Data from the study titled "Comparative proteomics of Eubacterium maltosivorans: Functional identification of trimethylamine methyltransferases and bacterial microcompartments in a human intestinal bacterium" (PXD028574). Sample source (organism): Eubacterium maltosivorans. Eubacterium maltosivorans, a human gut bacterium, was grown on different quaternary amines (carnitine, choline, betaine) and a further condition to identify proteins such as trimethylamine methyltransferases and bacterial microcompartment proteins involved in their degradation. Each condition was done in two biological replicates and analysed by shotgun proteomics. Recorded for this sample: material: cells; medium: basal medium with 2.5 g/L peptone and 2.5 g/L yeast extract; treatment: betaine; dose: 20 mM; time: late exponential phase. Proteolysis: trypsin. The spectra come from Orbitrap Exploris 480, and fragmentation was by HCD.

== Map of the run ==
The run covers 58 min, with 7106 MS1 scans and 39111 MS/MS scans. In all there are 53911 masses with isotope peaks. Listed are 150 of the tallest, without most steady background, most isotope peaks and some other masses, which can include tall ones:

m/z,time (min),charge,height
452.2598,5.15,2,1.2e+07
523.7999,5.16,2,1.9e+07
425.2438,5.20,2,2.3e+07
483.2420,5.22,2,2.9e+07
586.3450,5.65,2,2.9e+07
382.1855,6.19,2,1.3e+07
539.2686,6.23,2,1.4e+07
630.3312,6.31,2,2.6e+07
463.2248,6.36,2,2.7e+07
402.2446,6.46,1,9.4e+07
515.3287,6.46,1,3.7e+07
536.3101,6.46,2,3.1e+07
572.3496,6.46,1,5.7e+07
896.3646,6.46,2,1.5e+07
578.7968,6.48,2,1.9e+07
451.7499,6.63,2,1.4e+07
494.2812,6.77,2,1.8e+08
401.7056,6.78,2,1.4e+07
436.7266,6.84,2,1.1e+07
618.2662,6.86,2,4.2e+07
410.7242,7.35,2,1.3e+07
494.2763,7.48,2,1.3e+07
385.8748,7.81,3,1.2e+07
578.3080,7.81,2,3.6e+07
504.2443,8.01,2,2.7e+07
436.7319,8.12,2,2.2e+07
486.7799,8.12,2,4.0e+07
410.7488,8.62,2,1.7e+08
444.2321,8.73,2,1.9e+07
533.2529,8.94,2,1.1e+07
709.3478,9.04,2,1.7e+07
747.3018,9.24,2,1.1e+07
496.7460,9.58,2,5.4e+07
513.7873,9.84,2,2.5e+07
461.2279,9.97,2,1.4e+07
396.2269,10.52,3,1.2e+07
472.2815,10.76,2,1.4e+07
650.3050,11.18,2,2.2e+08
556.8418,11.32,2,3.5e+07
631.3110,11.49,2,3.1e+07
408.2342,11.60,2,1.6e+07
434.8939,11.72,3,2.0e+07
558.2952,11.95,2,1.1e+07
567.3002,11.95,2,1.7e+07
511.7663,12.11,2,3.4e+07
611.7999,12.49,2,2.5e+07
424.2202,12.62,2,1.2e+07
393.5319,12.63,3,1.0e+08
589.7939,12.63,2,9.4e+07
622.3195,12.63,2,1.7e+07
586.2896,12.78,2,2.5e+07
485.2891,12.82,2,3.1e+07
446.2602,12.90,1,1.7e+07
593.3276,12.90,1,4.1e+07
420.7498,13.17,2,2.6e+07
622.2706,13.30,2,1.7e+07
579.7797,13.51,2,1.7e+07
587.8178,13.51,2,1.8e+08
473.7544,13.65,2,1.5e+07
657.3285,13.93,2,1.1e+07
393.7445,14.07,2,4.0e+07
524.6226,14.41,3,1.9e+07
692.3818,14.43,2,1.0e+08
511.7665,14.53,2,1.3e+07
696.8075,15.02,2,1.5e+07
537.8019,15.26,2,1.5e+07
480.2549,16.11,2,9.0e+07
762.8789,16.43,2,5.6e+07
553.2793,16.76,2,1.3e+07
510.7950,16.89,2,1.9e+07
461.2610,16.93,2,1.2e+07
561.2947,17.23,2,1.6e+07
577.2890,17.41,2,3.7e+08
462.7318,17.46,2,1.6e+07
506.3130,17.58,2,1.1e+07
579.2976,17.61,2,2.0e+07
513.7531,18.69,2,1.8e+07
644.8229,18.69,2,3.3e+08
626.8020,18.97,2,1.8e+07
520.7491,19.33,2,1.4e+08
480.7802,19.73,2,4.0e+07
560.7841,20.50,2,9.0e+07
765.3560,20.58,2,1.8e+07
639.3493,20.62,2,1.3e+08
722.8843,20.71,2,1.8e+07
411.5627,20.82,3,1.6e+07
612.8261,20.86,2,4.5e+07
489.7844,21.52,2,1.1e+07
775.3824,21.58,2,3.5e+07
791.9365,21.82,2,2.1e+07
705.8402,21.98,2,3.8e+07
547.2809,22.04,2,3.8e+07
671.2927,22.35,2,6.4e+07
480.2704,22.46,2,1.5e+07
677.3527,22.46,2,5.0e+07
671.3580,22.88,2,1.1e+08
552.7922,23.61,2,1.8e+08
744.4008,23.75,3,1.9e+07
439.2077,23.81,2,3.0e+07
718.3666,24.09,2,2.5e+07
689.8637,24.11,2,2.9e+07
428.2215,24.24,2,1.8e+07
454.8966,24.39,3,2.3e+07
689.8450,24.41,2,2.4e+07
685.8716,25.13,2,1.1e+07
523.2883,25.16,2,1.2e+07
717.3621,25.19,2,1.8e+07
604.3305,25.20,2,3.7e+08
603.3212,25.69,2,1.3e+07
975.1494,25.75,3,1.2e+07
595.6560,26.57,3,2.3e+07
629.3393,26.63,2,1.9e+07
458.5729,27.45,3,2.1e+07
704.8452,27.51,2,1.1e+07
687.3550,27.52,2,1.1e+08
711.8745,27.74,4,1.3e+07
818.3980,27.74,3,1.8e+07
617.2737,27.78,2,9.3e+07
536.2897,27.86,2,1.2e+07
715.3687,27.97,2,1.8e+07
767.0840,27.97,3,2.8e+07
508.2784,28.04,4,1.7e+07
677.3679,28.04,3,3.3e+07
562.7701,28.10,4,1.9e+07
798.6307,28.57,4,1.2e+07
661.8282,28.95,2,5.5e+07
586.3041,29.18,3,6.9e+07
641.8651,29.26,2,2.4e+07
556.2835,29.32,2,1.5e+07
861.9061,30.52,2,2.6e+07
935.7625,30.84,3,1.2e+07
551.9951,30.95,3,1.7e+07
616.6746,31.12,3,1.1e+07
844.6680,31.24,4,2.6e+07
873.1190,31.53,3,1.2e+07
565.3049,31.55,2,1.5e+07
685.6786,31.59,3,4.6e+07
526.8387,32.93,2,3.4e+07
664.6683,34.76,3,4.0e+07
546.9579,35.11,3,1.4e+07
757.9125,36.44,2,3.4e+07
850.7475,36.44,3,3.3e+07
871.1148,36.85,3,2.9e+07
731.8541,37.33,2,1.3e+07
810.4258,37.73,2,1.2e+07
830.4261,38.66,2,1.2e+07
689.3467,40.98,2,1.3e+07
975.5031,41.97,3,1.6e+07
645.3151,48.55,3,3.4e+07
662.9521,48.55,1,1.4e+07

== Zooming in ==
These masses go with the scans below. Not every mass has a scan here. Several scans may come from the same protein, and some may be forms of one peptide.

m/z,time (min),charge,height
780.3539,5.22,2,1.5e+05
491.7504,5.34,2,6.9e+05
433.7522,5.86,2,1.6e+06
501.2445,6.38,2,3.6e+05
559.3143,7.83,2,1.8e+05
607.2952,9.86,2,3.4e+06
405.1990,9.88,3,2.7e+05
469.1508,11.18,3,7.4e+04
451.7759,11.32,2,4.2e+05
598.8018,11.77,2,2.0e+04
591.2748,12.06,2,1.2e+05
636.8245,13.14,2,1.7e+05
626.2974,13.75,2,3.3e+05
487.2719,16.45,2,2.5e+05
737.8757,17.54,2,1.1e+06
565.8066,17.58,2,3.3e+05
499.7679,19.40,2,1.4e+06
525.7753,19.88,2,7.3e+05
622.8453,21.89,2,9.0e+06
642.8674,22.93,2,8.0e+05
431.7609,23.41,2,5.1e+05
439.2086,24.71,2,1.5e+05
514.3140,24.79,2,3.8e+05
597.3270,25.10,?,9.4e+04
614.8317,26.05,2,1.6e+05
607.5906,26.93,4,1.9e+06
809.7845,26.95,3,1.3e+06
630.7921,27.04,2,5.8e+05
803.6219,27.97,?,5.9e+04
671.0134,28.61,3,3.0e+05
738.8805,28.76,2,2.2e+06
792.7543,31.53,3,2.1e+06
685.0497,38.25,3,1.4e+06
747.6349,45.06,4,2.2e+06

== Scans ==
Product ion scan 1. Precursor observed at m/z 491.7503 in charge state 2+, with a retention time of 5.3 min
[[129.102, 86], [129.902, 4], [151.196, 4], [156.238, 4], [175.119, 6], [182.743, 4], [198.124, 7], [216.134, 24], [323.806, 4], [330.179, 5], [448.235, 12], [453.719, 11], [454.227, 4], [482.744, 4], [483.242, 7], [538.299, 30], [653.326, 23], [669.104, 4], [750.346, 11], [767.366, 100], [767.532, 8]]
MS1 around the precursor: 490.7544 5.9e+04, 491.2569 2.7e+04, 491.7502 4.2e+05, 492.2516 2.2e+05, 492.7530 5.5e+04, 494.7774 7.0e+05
Likeliest peptide: SKNDSLYR
Posterior probability: 0.99
Annotation: {"175.119": "y1", "538.299": "y4", "653.326": "y5", "767.366": "y6", "448.235": "y7++", "216.134": "b2", "330.179": "b3", "750.346": "y6-NH3", "198.124": "b2-H2O", "482.744": "prec-H2O++", "483.242": "prec-NH3++"}

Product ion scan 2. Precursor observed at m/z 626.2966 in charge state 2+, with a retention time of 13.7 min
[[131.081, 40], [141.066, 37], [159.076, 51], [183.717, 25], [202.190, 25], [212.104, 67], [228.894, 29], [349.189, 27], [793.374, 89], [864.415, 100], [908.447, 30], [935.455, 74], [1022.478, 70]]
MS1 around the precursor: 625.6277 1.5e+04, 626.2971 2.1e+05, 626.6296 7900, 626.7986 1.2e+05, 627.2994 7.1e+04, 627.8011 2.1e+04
Likeliest peptide: GTASAADIDTAMK
Posterior probability: 0.99
Annotation: {"349.189": "y3", "793.374": "y7", "864.415": "y8", "935.455": "y9", "1022.478": "y10", "159.076": "b2", "141.066": "b2-H2O", "212.104": "b3-H2O", "131.081": "a2"}

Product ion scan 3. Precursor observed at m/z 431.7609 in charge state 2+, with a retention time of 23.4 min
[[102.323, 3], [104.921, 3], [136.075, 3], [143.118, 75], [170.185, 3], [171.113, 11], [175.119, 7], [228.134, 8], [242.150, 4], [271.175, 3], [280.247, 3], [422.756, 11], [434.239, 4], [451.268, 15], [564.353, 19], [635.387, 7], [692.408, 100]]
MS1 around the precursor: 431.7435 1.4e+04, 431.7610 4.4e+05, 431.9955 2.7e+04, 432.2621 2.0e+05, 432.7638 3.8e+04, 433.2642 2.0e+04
Likeliest peptide: GIGALYIR
Posterior probability: 0.75
Other possibilities: GIGAIYLR (prob. 0.20)
Annotation, taking the likeliest candidate: {"175.119": "y1", "451.268": "y3", "564.353": "y4", "635.387": "y5", "692.408": "y6", "171.113": "b2", "228.134": "b3", "271.175": "y2-NH3", "434.239": "y3-NH3", "143.118": "a2", "422.756": "prec-H2O++", "242.150": "int(IGA)", "136.075": "immonium Y"}

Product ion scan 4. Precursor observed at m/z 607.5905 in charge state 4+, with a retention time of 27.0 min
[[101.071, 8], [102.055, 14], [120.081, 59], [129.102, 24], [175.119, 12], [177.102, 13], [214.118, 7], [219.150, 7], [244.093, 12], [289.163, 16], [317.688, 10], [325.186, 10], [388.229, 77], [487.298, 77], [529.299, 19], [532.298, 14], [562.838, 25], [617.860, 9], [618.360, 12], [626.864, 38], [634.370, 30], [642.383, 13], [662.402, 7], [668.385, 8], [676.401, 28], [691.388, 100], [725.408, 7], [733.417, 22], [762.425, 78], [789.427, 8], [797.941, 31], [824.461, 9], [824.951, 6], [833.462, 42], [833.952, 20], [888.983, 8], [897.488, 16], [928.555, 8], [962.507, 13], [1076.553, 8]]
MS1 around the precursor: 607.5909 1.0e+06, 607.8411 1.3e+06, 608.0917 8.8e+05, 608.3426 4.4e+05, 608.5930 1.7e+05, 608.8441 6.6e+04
Likeliest peptide: KIATDIGKTPVQVNEAAGFVVNR
Posterior probability: 0.99
Annotation: {"175.119": "y1", "289.163": "y2", "388.229": "y3", "487.298": "y4", "634.370": "y5", "317.688": "y5++", "691.388": "y6", "762.425": "y7", "833.462": "y8", "962.507": "y9", "1076.553": "y10", "529.299": "b5", "642.383": "b6", "928.555": "b9", "562.838": "b11++", "626.864": "b12++", "676.401": "b13++", "733.417": "b14++", "797.941": "b15++", "532.298": "b15+++", "897.488": "b18++", "617.860": "b12-H2O++", "618.360": "b12-NH3++", "789.427": "b15-NH3++", "824.461": "b16-H2O++", "824.951": "b16-NH3++", "888.983": "b18-NH3++", "214.118": "int(VN)", "244.093": "int(NE)", "325.186": "int(PVQ)", "101.071": "immonium Q", "102.055": "immonium E", "120.081": "immonium F"}

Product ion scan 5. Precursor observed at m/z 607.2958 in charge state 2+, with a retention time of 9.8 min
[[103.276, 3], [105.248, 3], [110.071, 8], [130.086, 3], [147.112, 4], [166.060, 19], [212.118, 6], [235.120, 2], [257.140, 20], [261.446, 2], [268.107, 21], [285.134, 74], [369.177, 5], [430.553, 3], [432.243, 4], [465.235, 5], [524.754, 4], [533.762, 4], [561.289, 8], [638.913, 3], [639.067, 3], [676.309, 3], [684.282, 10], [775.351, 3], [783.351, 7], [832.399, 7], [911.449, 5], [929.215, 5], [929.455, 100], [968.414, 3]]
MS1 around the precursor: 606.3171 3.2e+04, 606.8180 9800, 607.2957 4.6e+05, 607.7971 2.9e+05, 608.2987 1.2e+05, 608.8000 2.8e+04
Likeliest peptide: FHPGVDEGEVK
Posterior probability: 0.99
Annotation: {"147.112": "y1", "432.243": "y4", "561.289": "y5", "676.309": "y6", "832.399": "y8", "929.455": "y9", "465.235": "y9++", "533.762": "y10++", "285.134": "b2", "968.414": "b9", "130.086": "y1-NH3", "911.449": "y9-H2O", "524.754": "y10-H2O++", "257.140": "a2", "235.120": "int(HP)", "369.177": "int(PGVD)", "110.071": "immonium H"}

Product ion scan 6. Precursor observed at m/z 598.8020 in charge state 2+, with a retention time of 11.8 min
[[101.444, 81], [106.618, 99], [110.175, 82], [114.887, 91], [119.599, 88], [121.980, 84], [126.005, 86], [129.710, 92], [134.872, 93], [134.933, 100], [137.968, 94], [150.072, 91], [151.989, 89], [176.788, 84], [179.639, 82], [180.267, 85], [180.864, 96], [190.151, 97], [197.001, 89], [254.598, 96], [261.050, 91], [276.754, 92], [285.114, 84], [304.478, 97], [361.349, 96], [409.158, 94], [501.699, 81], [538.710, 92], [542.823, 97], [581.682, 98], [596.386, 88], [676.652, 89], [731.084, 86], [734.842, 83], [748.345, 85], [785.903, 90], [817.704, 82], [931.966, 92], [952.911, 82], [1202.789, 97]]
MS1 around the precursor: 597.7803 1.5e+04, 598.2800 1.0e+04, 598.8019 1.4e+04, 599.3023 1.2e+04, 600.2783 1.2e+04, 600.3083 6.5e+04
Likeliest peptide: no reliable match

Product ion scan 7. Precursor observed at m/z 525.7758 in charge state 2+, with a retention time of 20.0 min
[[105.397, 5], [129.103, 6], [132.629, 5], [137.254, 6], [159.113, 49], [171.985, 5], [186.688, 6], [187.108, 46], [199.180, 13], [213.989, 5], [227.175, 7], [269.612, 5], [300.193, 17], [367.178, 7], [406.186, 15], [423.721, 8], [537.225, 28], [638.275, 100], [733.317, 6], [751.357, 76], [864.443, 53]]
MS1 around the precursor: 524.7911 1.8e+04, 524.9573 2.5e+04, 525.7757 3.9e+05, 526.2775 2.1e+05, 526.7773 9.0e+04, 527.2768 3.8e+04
Likeliest peptide: SVILTMGC(+71.04)R
Posterior probability: 0.70
Other possibilities: other (prob. 0.30)
Annotation: {"406.186": "y3", "537.225": "y4", "638.275": "y5", "751.357": "y6", "864.443": "y7", "187.108": "b2", "300.193": "b3", "367.178": "y6-H2O++", "423.721": "y7-H2O++", "159.113": "a2", "199.180": "int(IL-CO)", "227.175": "int(IL)"}

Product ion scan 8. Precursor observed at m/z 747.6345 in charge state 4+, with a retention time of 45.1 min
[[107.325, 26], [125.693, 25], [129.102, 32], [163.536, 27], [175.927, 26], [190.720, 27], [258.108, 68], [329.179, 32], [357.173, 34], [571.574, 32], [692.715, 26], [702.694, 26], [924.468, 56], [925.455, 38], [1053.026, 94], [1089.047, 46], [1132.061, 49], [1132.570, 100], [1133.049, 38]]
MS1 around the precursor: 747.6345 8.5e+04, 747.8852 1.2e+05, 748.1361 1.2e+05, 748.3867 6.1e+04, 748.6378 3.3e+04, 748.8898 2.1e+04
Likeliest peptide: AADVVLGVSAGSIEELHDTVEKIEASGYK
Posterior probability: 0.60
Other possibilities: other (prob. 0.40)
Annotation: {"924.468": "y16++", "1053.026": "y19++", "1132.061": "y21++", "258.108": "b3", "357.173": "b4", "129.102": "y1-H2O", "1132.570": "y21++ 13C"}

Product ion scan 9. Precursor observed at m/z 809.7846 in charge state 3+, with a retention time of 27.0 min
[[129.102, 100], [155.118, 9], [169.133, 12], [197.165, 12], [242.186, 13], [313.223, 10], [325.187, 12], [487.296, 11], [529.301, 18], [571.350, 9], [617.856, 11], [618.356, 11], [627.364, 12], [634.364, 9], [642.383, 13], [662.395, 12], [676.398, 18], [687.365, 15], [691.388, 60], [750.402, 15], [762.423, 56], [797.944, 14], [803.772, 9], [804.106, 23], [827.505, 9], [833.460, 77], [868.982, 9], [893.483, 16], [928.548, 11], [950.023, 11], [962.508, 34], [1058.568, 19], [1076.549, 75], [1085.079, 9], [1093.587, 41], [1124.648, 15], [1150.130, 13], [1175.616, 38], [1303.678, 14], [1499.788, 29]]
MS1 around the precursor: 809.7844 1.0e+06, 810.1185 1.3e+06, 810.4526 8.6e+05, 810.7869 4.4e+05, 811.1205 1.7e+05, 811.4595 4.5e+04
Same neutral mass as scan 4, in a different charge state and at about the same time. Shared peaks include that scan's b15++, y4, y5, y6, y7, y8, y9 and y10.
Likeliest peptide: KIATDIGKTPVQVNEAAGFVVNR
Posterior probability: 0.99
Annotation: {"487.296": "y4", "634.364": "y5", "691.388": "y6", "762.423": "y7", "833.460": "y8", "962.508": "y9", "1076.549": "y10", "1175.616": "y11", "1303.678": "y12", "1499.788": "y14", "750.402": "y14++", "893.483": "y17++", "950.023": "y18++", "1093.587": "y21++", "1150.130": "y22++", "242.186": "b2", "313.223": "b3", "529.301": "b5", "642.383": "b6", "827.505": "b8", "928.548": "b9", "1124.648": "b11", "676.398": "b13++", "797.944": "b15++", "868.982": "b17++", "1085.079": "y21-NH3++", "617.856": "b12-H2O++", "618.356": "b12-NH3++", "803.772": "prec-H2O+++", "804.106": "prec-NH3+++", "325.187": "int(PVQ)"}

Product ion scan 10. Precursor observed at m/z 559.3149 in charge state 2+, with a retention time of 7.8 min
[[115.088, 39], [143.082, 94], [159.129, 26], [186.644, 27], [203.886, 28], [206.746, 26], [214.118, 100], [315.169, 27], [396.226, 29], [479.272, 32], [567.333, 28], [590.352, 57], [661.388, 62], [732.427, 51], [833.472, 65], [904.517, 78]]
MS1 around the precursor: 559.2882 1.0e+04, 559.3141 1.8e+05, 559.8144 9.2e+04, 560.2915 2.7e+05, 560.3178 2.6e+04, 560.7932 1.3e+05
Likeliest peptide: AAAATAATVAATK
Posterior probability: 0.99
Annotation: {"590.352": "y6", "661.388": "y7", "732.427": "y8", "833.472": "y9", "904.517": "y10", "143.082": "b2", "214.118": "b3", "479.272": "y11-H2O++", "115.088": "a2", "315.169": "int(AAAT)"}

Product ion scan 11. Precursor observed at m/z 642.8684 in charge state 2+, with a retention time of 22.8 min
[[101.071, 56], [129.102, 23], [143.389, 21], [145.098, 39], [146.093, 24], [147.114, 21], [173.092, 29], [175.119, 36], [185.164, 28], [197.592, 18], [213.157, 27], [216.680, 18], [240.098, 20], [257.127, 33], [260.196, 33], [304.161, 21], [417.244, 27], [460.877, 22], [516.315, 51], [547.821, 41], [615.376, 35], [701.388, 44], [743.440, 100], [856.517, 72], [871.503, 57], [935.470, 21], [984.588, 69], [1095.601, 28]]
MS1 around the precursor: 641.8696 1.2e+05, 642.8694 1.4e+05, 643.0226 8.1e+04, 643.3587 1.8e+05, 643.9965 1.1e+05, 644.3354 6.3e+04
Likeliest peptide: TAQQLQVVLER
Posterior probability: 0.99
Annotation: {"175.119": "y1", "304.161": "y2", "417.244": "y3", "516.315": "y4", "615.376": "y5", "743.440": "y6", "856.517": "y7", "984.588": "y8", "173.092": "b2", "1095.601": "y9-NH3", "547.821": "y9-H2O++", "145.098": "a2", "101.071": "immonium Q"}

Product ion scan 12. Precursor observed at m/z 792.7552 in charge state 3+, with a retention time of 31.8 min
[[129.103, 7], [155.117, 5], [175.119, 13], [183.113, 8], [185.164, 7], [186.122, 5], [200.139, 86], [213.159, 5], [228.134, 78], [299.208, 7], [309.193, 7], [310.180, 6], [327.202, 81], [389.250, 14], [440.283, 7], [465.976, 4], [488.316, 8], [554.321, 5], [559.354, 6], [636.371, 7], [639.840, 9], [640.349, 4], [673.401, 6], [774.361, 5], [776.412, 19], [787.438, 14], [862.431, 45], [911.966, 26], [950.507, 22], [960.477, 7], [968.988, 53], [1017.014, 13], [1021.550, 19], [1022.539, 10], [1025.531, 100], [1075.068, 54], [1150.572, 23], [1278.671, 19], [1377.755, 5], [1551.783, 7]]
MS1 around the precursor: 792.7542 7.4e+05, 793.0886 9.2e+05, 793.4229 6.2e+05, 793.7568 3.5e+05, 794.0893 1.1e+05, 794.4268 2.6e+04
Likeliest peptide: NLVLNVGDSSVKEAYNNAVTIR
Posterior probability: 0.99
Annotation: {"175.119": "y1", "389.250": "y3", "488.316": "y4", "559.354": "y5", "673.401": "y6", "787.438": "y7", "950.507": "y8", "1021.550": "y9", "1150.572": "y10", "1278.671": "y11", "639.840": "y11++", "1377.755": "y12", "1551.783": "y14", "776.412": "y14++", "862.431": "y16++", "911.966": "y17++", "968.988": "y18++", "1025.531": "y19++", "1075.068": "y20++", "228.134": "b2", "327.202": "b3", "440.283": "b4", "554.321": "b5", "186.122": "y3-H2O++", "960.477": "y18-NH3++", "1017.014": "y19-NH3++", "309.193": "b3-H2O", "310.180": "b3-NH3", "636.371": "b6-NH3", "200.139": "a2", "299.208": "a3", "185.164": "int(LV-CO)", "213.159": "int(LV)"}

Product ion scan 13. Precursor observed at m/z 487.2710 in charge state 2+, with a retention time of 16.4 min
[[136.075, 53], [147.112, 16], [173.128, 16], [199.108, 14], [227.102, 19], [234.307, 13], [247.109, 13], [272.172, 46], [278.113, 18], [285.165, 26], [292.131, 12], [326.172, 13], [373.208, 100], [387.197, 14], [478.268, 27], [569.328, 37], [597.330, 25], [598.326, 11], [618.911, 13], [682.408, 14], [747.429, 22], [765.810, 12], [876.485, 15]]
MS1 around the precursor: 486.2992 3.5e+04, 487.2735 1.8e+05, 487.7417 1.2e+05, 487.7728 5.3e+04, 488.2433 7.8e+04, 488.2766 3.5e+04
Likeliest peptide: QYLPVPEK
Posterior probability: 0.95
Annotation: {"147.112": "y1", "373.208": "y3", "569.328": "y5", "285.165": "y5++", "682.408": "y6", "292.131": "b2", "387.197": "b3-H2O", "478.268": "prec-H2O++", "199.108": "int(PE-CO)", "227.102": "int(PE)", "326.172": "int(VPE)", "136.075": "immonium Y"}

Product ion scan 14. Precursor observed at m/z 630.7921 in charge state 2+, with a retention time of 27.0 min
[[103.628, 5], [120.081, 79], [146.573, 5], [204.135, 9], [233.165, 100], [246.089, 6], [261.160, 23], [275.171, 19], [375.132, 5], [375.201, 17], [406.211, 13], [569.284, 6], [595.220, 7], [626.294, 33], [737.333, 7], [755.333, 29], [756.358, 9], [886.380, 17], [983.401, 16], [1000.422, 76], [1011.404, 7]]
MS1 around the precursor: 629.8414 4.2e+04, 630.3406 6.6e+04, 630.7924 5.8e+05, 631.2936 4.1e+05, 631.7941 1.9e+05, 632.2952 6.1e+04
Likeliest peptide: FINMEGYMAGK
Posterior probability: 0.99
Annotation: {"204.135": "y2", "275.171": "y3", "406.211": "y4", "626.294": "y6", "755.333": "y7", "886.380": "y8", "1000.422": "y9", "261.160": "b2", "375.201": "b3", "737.333": "y7-H2O", "983.401": "y9-NH3", "233.165": "a2", "246.089": "int(NM)", "375.132": "int(NME)", "120.081": "immonium F"}

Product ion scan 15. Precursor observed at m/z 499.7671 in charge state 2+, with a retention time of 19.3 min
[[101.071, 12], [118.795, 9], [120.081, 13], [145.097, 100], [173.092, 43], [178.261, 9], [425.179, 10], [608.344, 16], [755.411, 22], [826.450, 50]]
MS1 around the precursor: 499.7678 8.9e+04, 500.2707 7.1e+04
Likeliest peptide: TAAFNYAIK
Posterior probability: 0.90
Annotation: {"608.344": "y5", "755.411": "y6", "826.450": "y7", "173.092": "b2", "145.097": "a2", "425.179": "int(FNY)", "120.081": "immonium F"}

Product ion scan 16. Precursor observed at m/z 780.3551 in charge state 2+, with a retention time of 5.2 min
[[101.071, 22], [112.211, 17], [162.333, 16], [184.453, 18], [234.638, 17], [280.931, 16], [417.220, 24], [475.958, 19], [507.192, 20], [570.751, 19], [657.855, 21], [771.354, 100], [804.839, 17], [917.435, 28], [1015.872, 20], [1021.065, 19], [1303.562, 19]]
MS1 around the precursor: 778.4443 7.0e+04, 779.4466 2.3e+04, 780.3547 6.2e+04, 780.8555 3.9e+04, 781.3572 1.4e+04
Likeliest peptide: QQQEESENAVQNR
Posterior probability: 0.90
Annotation: {"417.220": "y3", "917.435": "y8", "1303.562": "y11", "101.071": "a1", "771.354": "prec-H2O++"}

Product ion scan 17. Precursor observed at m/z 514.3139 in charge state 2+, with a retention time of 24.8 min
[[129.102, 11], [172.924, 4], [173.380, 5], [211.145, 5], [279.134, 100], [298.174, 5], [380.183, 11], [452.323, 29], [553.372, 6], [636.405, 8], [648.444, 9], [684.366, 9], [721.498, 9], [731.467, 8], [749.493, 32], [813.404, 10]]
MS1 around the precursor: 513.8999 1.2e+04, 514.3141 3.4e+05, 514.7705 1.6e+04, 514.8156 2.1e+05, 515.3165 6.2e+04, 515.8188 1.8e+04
Likeliest peptide: KPIIPVTPY
Posterior probability: 0.75
Other possibilities: other (prob. 0.25)
Annotation: {"279.134": "y2", "380.183": "y3", "452.323": "b4", "648.444": "b6", "749.493": "b7", "721.498": "a7", "211.145": "int(PI)", "298.174": "int(PVT)"}

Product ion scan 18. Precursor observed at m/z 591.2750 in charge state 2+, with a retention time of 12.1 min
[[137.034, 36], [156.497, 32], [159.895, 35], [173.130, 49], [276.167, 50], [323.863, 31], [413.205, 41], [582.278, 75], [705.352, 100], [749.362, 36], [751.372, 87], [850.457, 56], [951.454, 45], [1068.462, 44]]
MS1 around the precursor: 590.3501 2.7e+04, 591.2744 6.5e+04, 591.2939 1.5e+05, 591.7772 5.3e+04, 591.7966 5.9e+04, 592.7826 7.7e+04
Likeliest peptide: LSEM(+15.99)INSDTR
Posterior probability: 0.90
Annotation: {"276.167": "y2", "705.352": "y6", "1068.462": "y9", "413.205": "b4-CH4SO", "173.130": "a2", "582.278": "prec-H2O++"}

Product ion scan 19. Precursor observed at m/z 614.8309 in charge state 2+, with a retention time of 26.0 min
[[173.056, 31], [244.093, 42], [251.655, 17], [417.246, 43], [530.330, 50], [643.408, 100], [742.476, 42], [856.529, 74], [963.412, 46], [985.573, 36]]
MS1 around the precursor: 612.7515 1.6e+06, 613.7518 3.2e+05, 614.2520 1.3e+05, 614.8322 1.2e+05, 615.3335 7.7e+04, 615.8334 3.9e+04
Likeliest peptide: DGAENVLILER
Posterior probability: 0.99
Annotation: {"417.246": "y3", "530.330": "y4", "643.408": "y5", "742.476": "y6", "856.529": "y7", "985.573": "y8", "173.056": "b2", "244.093": "b3"}

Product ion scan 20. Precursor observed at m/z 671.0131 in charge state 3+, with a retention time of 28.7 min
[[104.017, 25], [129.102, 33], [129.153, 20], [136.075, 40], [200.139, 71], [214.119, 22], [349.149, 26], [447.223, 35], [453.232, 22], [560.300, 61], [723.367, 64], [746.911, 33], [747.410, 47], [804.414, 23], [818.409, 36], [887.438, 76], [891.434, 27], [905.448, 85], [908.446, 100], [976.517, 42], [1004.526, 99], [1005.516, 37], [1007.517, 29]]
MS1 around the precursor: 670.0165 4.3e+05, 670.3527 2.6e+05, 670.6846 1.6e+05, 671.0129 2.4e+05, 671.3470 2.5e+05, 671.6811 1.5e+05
Likeliest peptide: VRNVYADSVVNAYINGEK
Posterior probability: 0.90
Annotation: {"447.223": "y4", "560.300": "y5", "723.367": "y6", "908.446": "y8", "1007.517": "y9", "818.409": "b7", "905.448": "b8", "453.232": "b8++", "1004.526": "b9", "129.102": "y1-H2O", "891.434": "y8-NH3", "887.438": "b8-H2O", "976.517": "a9", "214.119": "int(NV)", "349.149": "int(NAY)", "136.075": "immonium Y"}

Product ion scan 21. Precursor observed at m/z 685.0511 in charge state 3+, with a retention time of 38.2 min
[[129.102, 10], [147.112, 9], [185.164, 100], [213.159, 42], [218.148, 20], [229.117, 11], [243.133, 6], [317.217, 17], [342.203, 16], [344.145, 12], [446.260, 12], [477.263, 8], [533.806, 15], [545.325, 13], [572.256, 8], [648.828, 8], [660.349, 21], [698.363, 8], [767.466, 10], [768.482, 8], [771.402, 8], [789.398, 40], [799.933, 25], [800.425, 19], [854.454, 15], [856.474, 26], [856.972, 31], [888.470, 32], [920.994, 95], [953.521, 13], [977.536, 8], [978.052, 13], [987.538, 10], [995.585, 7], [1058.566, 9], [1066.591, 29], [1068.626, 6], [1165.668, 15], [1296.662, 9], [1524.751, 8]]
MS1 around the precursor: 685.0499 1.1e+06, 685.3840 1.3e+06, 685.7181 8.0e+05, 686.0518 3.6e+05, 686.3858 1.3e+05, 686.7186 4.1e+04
Likeliest peptide: VIELGRVPMAVVEDVEVAK
Posterior probability: 0.99
Annotation: {"147.112": "y1", "218.148": "y2", "317.217": "y3", "446.260": "y4", "545.325": "y5", "660.349": "y6", "789.398": "y7", "888.470": "y8", "987.538": "y9", "1058.566": "y10", "799.933": "y15++", "856.474": "y16++", "920.994": "y17++", "977.536": "y18++", "213.159": "b2", "342.203": "b3", "767.466": "b7", "995.585": "b9", "1066.591": "b10", "533.806": "b10++", "1165.668": "b11", "129.102": "y1-H2O", "771.402": "y7-H2O", "185.164": "a2", "229.117": "int(VE)", "243.133": "int(IE)", "344.145": "int(VED)", "856.972": "y16++ 13C"}

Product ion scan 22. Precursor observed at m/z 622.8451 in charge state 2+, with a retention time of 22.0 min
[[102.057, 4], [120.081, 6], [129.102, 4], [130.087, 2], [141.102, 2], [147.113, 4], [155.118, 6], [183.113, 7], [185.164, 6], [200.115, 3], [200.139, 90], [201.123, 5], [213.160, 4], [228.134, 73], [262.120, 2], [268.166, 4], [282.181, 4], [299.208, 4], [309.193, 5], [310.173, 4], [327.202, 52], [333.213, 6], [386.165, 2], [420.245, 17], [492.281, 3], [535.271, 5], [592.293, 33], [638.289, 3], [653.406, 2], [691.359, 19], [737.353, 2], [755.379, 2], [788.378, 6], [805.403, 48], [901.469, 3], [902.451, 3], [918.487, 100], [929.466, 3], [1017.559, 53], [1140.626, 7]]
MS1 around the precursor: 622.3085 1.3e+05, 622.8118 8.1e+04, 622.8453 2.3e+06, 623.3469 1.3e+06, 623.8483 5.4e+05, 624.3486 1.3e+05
Likeliest peptide: NLVLNVGDSSVK
Posterior probability: 0.99
Annotation: {"147.113": "y1", "333.213": "y3", "420.245": "y4", "535.271": "y5", "592.293": "y6", "691.359": "y7", "805.403": "y8", "918.487": "y9", "1017.559": "y10", "228.134": "b2", "327.202": "b3", "129.102": "y1-H2O", "130.087": "y1-NH3", "788.378": "y8-NH3", "901.469": "y9-NH3", "309.193": "b3-H2O", "310.173": "b3-NH3", "200.139": "a2", "299.208": "a3", "185.164": "int(LV-CO)", "213.160": "int(LV)", "386.165": "int(NVGD)"}

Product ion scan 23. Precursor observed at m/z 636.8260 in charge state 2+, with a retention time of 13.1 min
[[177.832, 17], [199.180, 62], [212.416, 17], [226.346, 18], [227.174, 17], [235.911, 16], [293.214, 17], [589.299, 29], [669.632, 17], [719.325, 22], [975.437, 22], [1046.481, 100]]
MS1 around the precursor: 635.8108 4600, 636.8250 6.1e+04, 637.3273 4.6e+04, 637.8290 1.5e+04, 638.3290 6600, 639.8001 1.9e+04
Likeliest peptide: IIAEQEGLDER
Posterior probability: 0.90
Annotation: {"589.299": "y5", "975.437": "y8", "1046.481": "y9", "227.174": "b2", "199.180": "a2"}

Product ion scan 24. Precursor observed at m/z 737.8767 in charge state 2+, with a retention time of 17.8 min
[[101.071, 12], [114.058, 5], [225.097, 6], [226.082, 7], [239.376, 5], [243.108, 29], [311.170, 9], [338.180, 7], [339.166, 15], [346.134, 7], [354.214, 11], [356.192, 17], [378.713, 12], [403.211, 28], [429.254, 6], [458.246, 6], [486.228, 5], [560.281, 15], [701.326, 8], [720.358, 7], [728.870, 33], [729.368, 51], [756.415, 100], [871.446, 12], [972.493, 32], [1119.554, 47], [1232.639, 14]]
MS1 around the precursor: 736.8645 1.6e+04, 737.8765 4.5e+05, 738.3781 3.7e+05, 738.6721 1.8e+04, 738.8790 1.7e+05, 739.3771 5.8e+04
Likeliest peptide: QNIFTDPQKPMR
Posterior probability: 0.99
Annotation: {"403.211": "y3", "756.415": "y6", "378.713": "y6++", "871.446": "y7", "972.493": "y8", "1119.554": "y9", "560.281": "y9++", "1232.639": "y10", "243.108": "b2", "356.192": "b3", "225.097": "b2-H2O", "226.082": "b2-NH3", "338.180": "b3-H2O", "339.166": "b3-NH3", "486.228": "b4-NH3", "701.326": "b6-H2O", "101.071": "a1", "728.870": "prec-H2O++", "729.368": "prec-NH3++", "354.214": "int(PQK)"}

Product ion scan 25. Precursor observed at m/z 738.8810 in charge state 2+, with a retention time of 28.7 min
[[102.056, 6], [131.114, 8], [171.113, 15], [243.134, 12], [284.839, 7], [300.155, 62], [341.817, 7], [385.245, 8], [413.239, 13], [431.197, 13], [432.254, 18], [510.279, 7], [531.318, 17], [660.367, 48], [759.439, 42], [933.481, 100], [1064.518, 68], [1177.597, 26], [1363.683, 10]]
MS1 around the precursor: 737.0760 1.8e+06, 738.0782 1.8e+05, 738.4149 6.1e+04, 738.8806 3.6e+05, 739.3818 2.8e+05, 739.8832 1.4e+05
Likeliest peptide: IGELMC(+71.04)VEVASVR
Posterior probability: 0.90
Annotation: {"432.254": "y4", "531.318": "y5", "660.367": "y6", "759.439": "y7", "933.481": "y8", "1064.518": "y9", "1177.597": "y10", "1363.683": "y12", "171.113": "b2", "300.155": "b3", "413.239": "b4", "385.245": "a4", "243.134": "int(EL)", "431.197": "int(GELM)", "102.056": "immonium E"}

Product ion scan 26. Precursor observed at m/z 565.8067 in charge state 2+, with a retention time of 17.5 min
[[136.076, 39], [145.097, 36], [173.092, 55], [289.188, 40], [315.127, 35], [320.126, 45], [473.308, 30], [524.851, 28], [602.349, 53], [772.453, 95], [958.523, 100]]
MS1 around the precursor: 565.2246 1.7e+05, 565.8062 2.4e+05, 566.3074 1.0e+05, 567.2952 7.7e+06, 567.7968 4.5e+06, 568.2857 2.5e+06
Likeliest peptide: ATGEGIEALAAK
Posterior probability: 0.90
Annotation: {"289.188": "y3", "473.308": "y5", "602.349": "y6", "772.453": "y8", "958.523": "y10", "173.092": "b2", "145.097": "a2"}

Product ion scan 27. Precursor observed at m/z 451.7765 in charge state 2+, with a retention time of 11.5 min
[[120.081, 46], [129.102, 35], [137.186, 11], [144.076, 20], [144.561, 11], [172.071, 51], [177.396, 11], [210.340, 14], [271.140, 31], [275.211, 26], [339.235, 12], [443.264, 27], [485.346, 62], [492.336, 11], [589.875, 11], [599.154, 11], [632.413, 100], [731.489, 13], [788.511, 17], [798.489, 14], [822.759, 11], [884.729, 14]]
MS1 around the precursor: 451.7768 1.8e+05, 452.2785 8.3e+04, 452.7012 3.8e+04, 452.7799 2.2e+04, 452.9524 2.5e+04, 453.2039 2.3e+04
Likeliest peptide: NGVFPIKK
Posterior probability: 0.99
Annotation: {"275.211": "y2", "485.346": "y4", "632.413": "y5", "731.489": "y6", "788.511": "y7", "172.071": "b2", "271.140": "b3", "129.102": "y1-H2O", "144.076": "a2", "443.264": "prec-NH3++", "120.081": "immonium F"}

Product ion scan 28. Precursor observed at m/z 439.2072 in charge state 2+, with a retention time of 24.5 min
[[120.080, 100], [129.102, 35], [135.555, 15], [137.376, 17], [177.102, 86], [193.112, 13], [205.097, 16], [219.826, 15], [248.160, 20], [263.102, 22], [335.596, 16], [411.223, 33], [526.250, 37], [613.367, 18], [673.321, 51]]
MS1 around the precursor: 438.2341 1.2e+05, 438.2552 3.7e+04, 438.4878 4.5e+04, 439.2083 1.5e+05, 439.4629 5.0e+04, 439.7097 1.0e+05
Likeliest peptide: GFFDYTK
Posterior probability: 0.99
Annotation: {"248.160": "y2", "411.223": "y3", "526.250": "y4", "673.321": "y5", "205.097": "b2", "129.102": "y1-H2O", "177.102": "a2", "263.102": "int(FD)", "120.080": "immonium F"}

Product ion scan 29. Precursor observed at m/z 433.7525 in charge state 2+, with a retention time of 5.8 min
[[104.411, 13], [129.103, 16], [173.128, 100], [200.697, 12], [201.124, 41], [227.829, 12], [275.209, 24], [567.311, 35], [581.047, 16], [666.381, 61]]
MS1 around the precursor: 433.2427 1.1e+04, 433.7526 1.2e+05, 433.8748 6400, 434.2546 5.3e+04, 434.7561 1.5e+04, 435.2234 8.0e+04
Likeliest peptide: SLVYEKK
Posterior probability: 0.98
Annotation: {"275.209": "y2", "567.311": "y4", "666.381": "y5", "201.124": "b2", "129.103": "y1-H2O", "173.128": "a2"}

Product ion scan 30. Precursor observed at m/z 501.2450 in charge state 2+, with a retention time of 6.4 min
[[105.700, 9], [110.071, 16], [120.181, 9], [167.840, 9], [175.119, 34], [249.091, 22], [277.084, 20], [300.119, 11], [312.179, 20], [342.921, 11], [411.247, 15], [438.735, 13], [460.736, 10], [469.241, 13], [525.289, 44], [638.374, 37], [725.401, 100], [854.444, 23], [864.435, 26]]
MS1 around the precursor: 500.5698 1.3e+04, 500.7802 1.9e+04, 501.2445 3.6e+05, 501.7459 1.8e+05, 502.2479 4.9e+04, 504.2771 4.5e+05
Likeliest peptide: M(+15.99)ESLNVHR
Posterior probability: 0.99
Annotation: {"175.119": "y1", "312.179": "y2", "411.247": "y3", "525.289": "y4", "638.374": "y5", "725.401": "y6", "854.444": "y7", "277.084": "b2", "300.119": "b3-CH4SO", "249.091": "a2", "110.071": "immonium H"}

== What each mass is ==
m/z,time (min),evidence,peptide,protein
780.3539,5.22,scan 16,QQQEESENAVQNR,Oleate hydratase (A0A4V1GLQ0)
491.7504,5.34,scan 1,SKNDSLYR,Phosphoenolpyruvate carboxykinase (A0A4V1GMD0)
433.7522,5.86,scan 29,SLVYEKK,Type I-B CRISPR-associated protein Cas8b/Csh1 (A0A4P9CAB0)
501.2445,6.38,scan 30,M(+15.99)ESLNVHR,Phosphoenolpyruvate carboxykinase (A0A4V1GMD0)
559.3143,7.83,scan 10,AAAATAATVAATK,Oleate hydratase (A0A4V1GLQ0)
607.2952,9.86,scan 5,FHPGVDEGEVK,Glutamate dehydrogenase (A0A4P9CEG8)
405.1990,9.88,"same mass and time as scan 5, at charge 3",FHPGVDEGEVK,Glutamate dehydrogenase (A0A4P9CEG8)
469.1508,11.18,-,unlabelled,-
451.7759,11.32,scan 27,NGVFPIKK,Phosphoenolpyruvate carboxykinase (A0A4V1GMD0)
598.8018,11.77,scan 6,unlabelled,-
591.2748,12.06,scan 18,LSEM(+15.99)INSDTR,Type I-B CRISPR-associated protein Cas8b/Csh1 (A0A4P9CAB0)
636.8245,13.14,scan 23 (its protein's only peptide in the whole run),IIAEQEGLDER,HD domain-containing protein (A0A4P9C554) (rests on one peptide)
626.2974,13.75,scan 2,GTASAADIDTAMK,3-hydroxybutyryl-CoA dehydrogenase (A0A4P9CAI7)
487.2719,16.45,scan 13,QYLPVPEK,Type I-B CRISPR-associated protein Cas8b/Csh1 (A0A4P9CAB0)
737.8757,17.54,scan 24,QNIFTDPQKPMR,Acetyl-CoA synthase subunit gamma (A0A4V1GMH0)
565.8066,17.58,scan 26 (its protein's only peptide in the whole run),ATGEGIEALAAK,FAD-binding oxidoreductase (A0A4P9CBG4) (rests on one peptide)
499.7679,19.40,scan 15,TAAFNYAIK,Glutamate dehydrogenase (A0A4P9CEG8)
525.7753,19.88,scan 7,SVILTMGC(+71.04)R (uncertain),"FAD-dependent oxidoreductase (A0A4P9C973), if the peptide is right"
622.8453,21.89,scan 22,NLVLNVGDSSVK,Acetyl-CoA synthase subunit gamma (A0A4V1GMH0)
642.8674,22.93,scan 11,TAQQLQVVLER,Type I-B CRISPR-associated protein Cas8b/Csh1 (A0A4P9CAB0)
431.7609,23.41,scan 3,GIGALYIR (I or L uncertain),nifS
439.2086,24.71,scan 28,GFFDYTK,3-hydroxybutyryl-CoA dehydrogenase (A0A4P9CAI7)
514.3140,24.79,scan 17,KPIIPVTPY (uncertain),"Oleate hydratase (A0A4V1GLQ0), if the peptide is right"
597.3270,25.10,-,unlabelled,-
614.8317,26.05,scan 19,DGAENVLILER,FAD-dependent oxidoreductase (A0A4P9C973)
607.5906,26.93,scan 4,KIATDIGKTPVQVNEAAGFVVNR,3-hydroxybutyryl-CoA dehydrogenase (A0A4P9CAI7)
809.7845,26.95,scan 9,KIATDIGKTPVQVNEAAGFVVNR,3-hydroxybutyryl-CoA dehydrogenase (A0A4P9CAI7)
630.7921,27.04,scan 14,FINMEGYMAGK,FAD-dependent oxidoreductase (A0A4P9C973)
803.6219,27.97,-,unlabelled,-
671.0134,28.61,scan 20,VRNVYADSVVNAYINGEK,FAD-dependent oxidoreductase (A0A4P9C973)
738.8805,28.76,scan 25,IGELMC(+71.04)VEVASVR,Acetyl-CoA synthase subunit gamma (A0A4V1GMH0)
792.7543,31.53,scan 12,NLVLNVGDSSVKEAYNNAVTIR,Acetyl-CoA synthase subunit gamma (A0A4V1GMH0)
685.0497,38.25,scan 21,VIELGRVPMAVVEDVEVAK,Acetyl-CoA synthase subunit gamma (A0A4V1GMH0)
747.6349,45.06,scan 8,AADVVLGVSAGSIEELHDTVEKIEASGYK (uncertain),"Acetyl-CoA synthase subunit gamma (A0A4V1GMH0), if the peptide is right"

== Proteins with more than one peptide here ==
- Scans 1, 27 and 30: 3 peptides of Phosphoenolpyruvate carboxykinase (CPZ25_016515, A0A4V1GMD0). These scans cover residues 1-8, 193-200 and 223-230 of its 589 residues.
- Scans 2, 4, 9 and 28: 3 peptides of 3-hydroxybutyryl-CoA dehydrogenase (CPZ25_015205, A0A4P9CAI7). These scans cover residues 164-186, 202-214 and 273-279 of its 279 residues.
- Scans 5 and 15: 2 peptides of Glutamate dehydrogenase (CPZ25_017985, A0A4P9CEG8). These scans cover residues 74-84 and 396-404 of its 416 residues.
- Scans 10 and 16: 2 peptides of Oleate hydratase (CPZ25_004205, A0A4V1GLQ0). These scans cover residues 19-31 and 36-48 of its 575 residues. Scan 17 may belong here too.
- Scans 11, 13, 18 and 29: 4 peptides of Type I-B CRISPR-associated protein Cas8b/Csh1 (CPZ25_013985, A0A4P9CAB0). These scans cover residues 325-332, 457-466, 508-518 and 563-569 of its 579 residues.
- Scans 12, 21, 22, 24 and 25: 5 peptides of Acetyl-CoA synthase subunit gamma (CPZ25_018695, A0A4V1GMH0). These scans cover residues 122-134, 149-167, 226-247 and 309-320 of its 448 residues. Scan 8 may belong here too.
- Scans 14, 19 and 20: 3 peptides of FAD-dependent oxidoreductase (CPZ25_007860, A0A4P9C973). These scans cover residues 24-34, 147-157 and 364-381 of its 424 residues. Scan 7 may belong here too.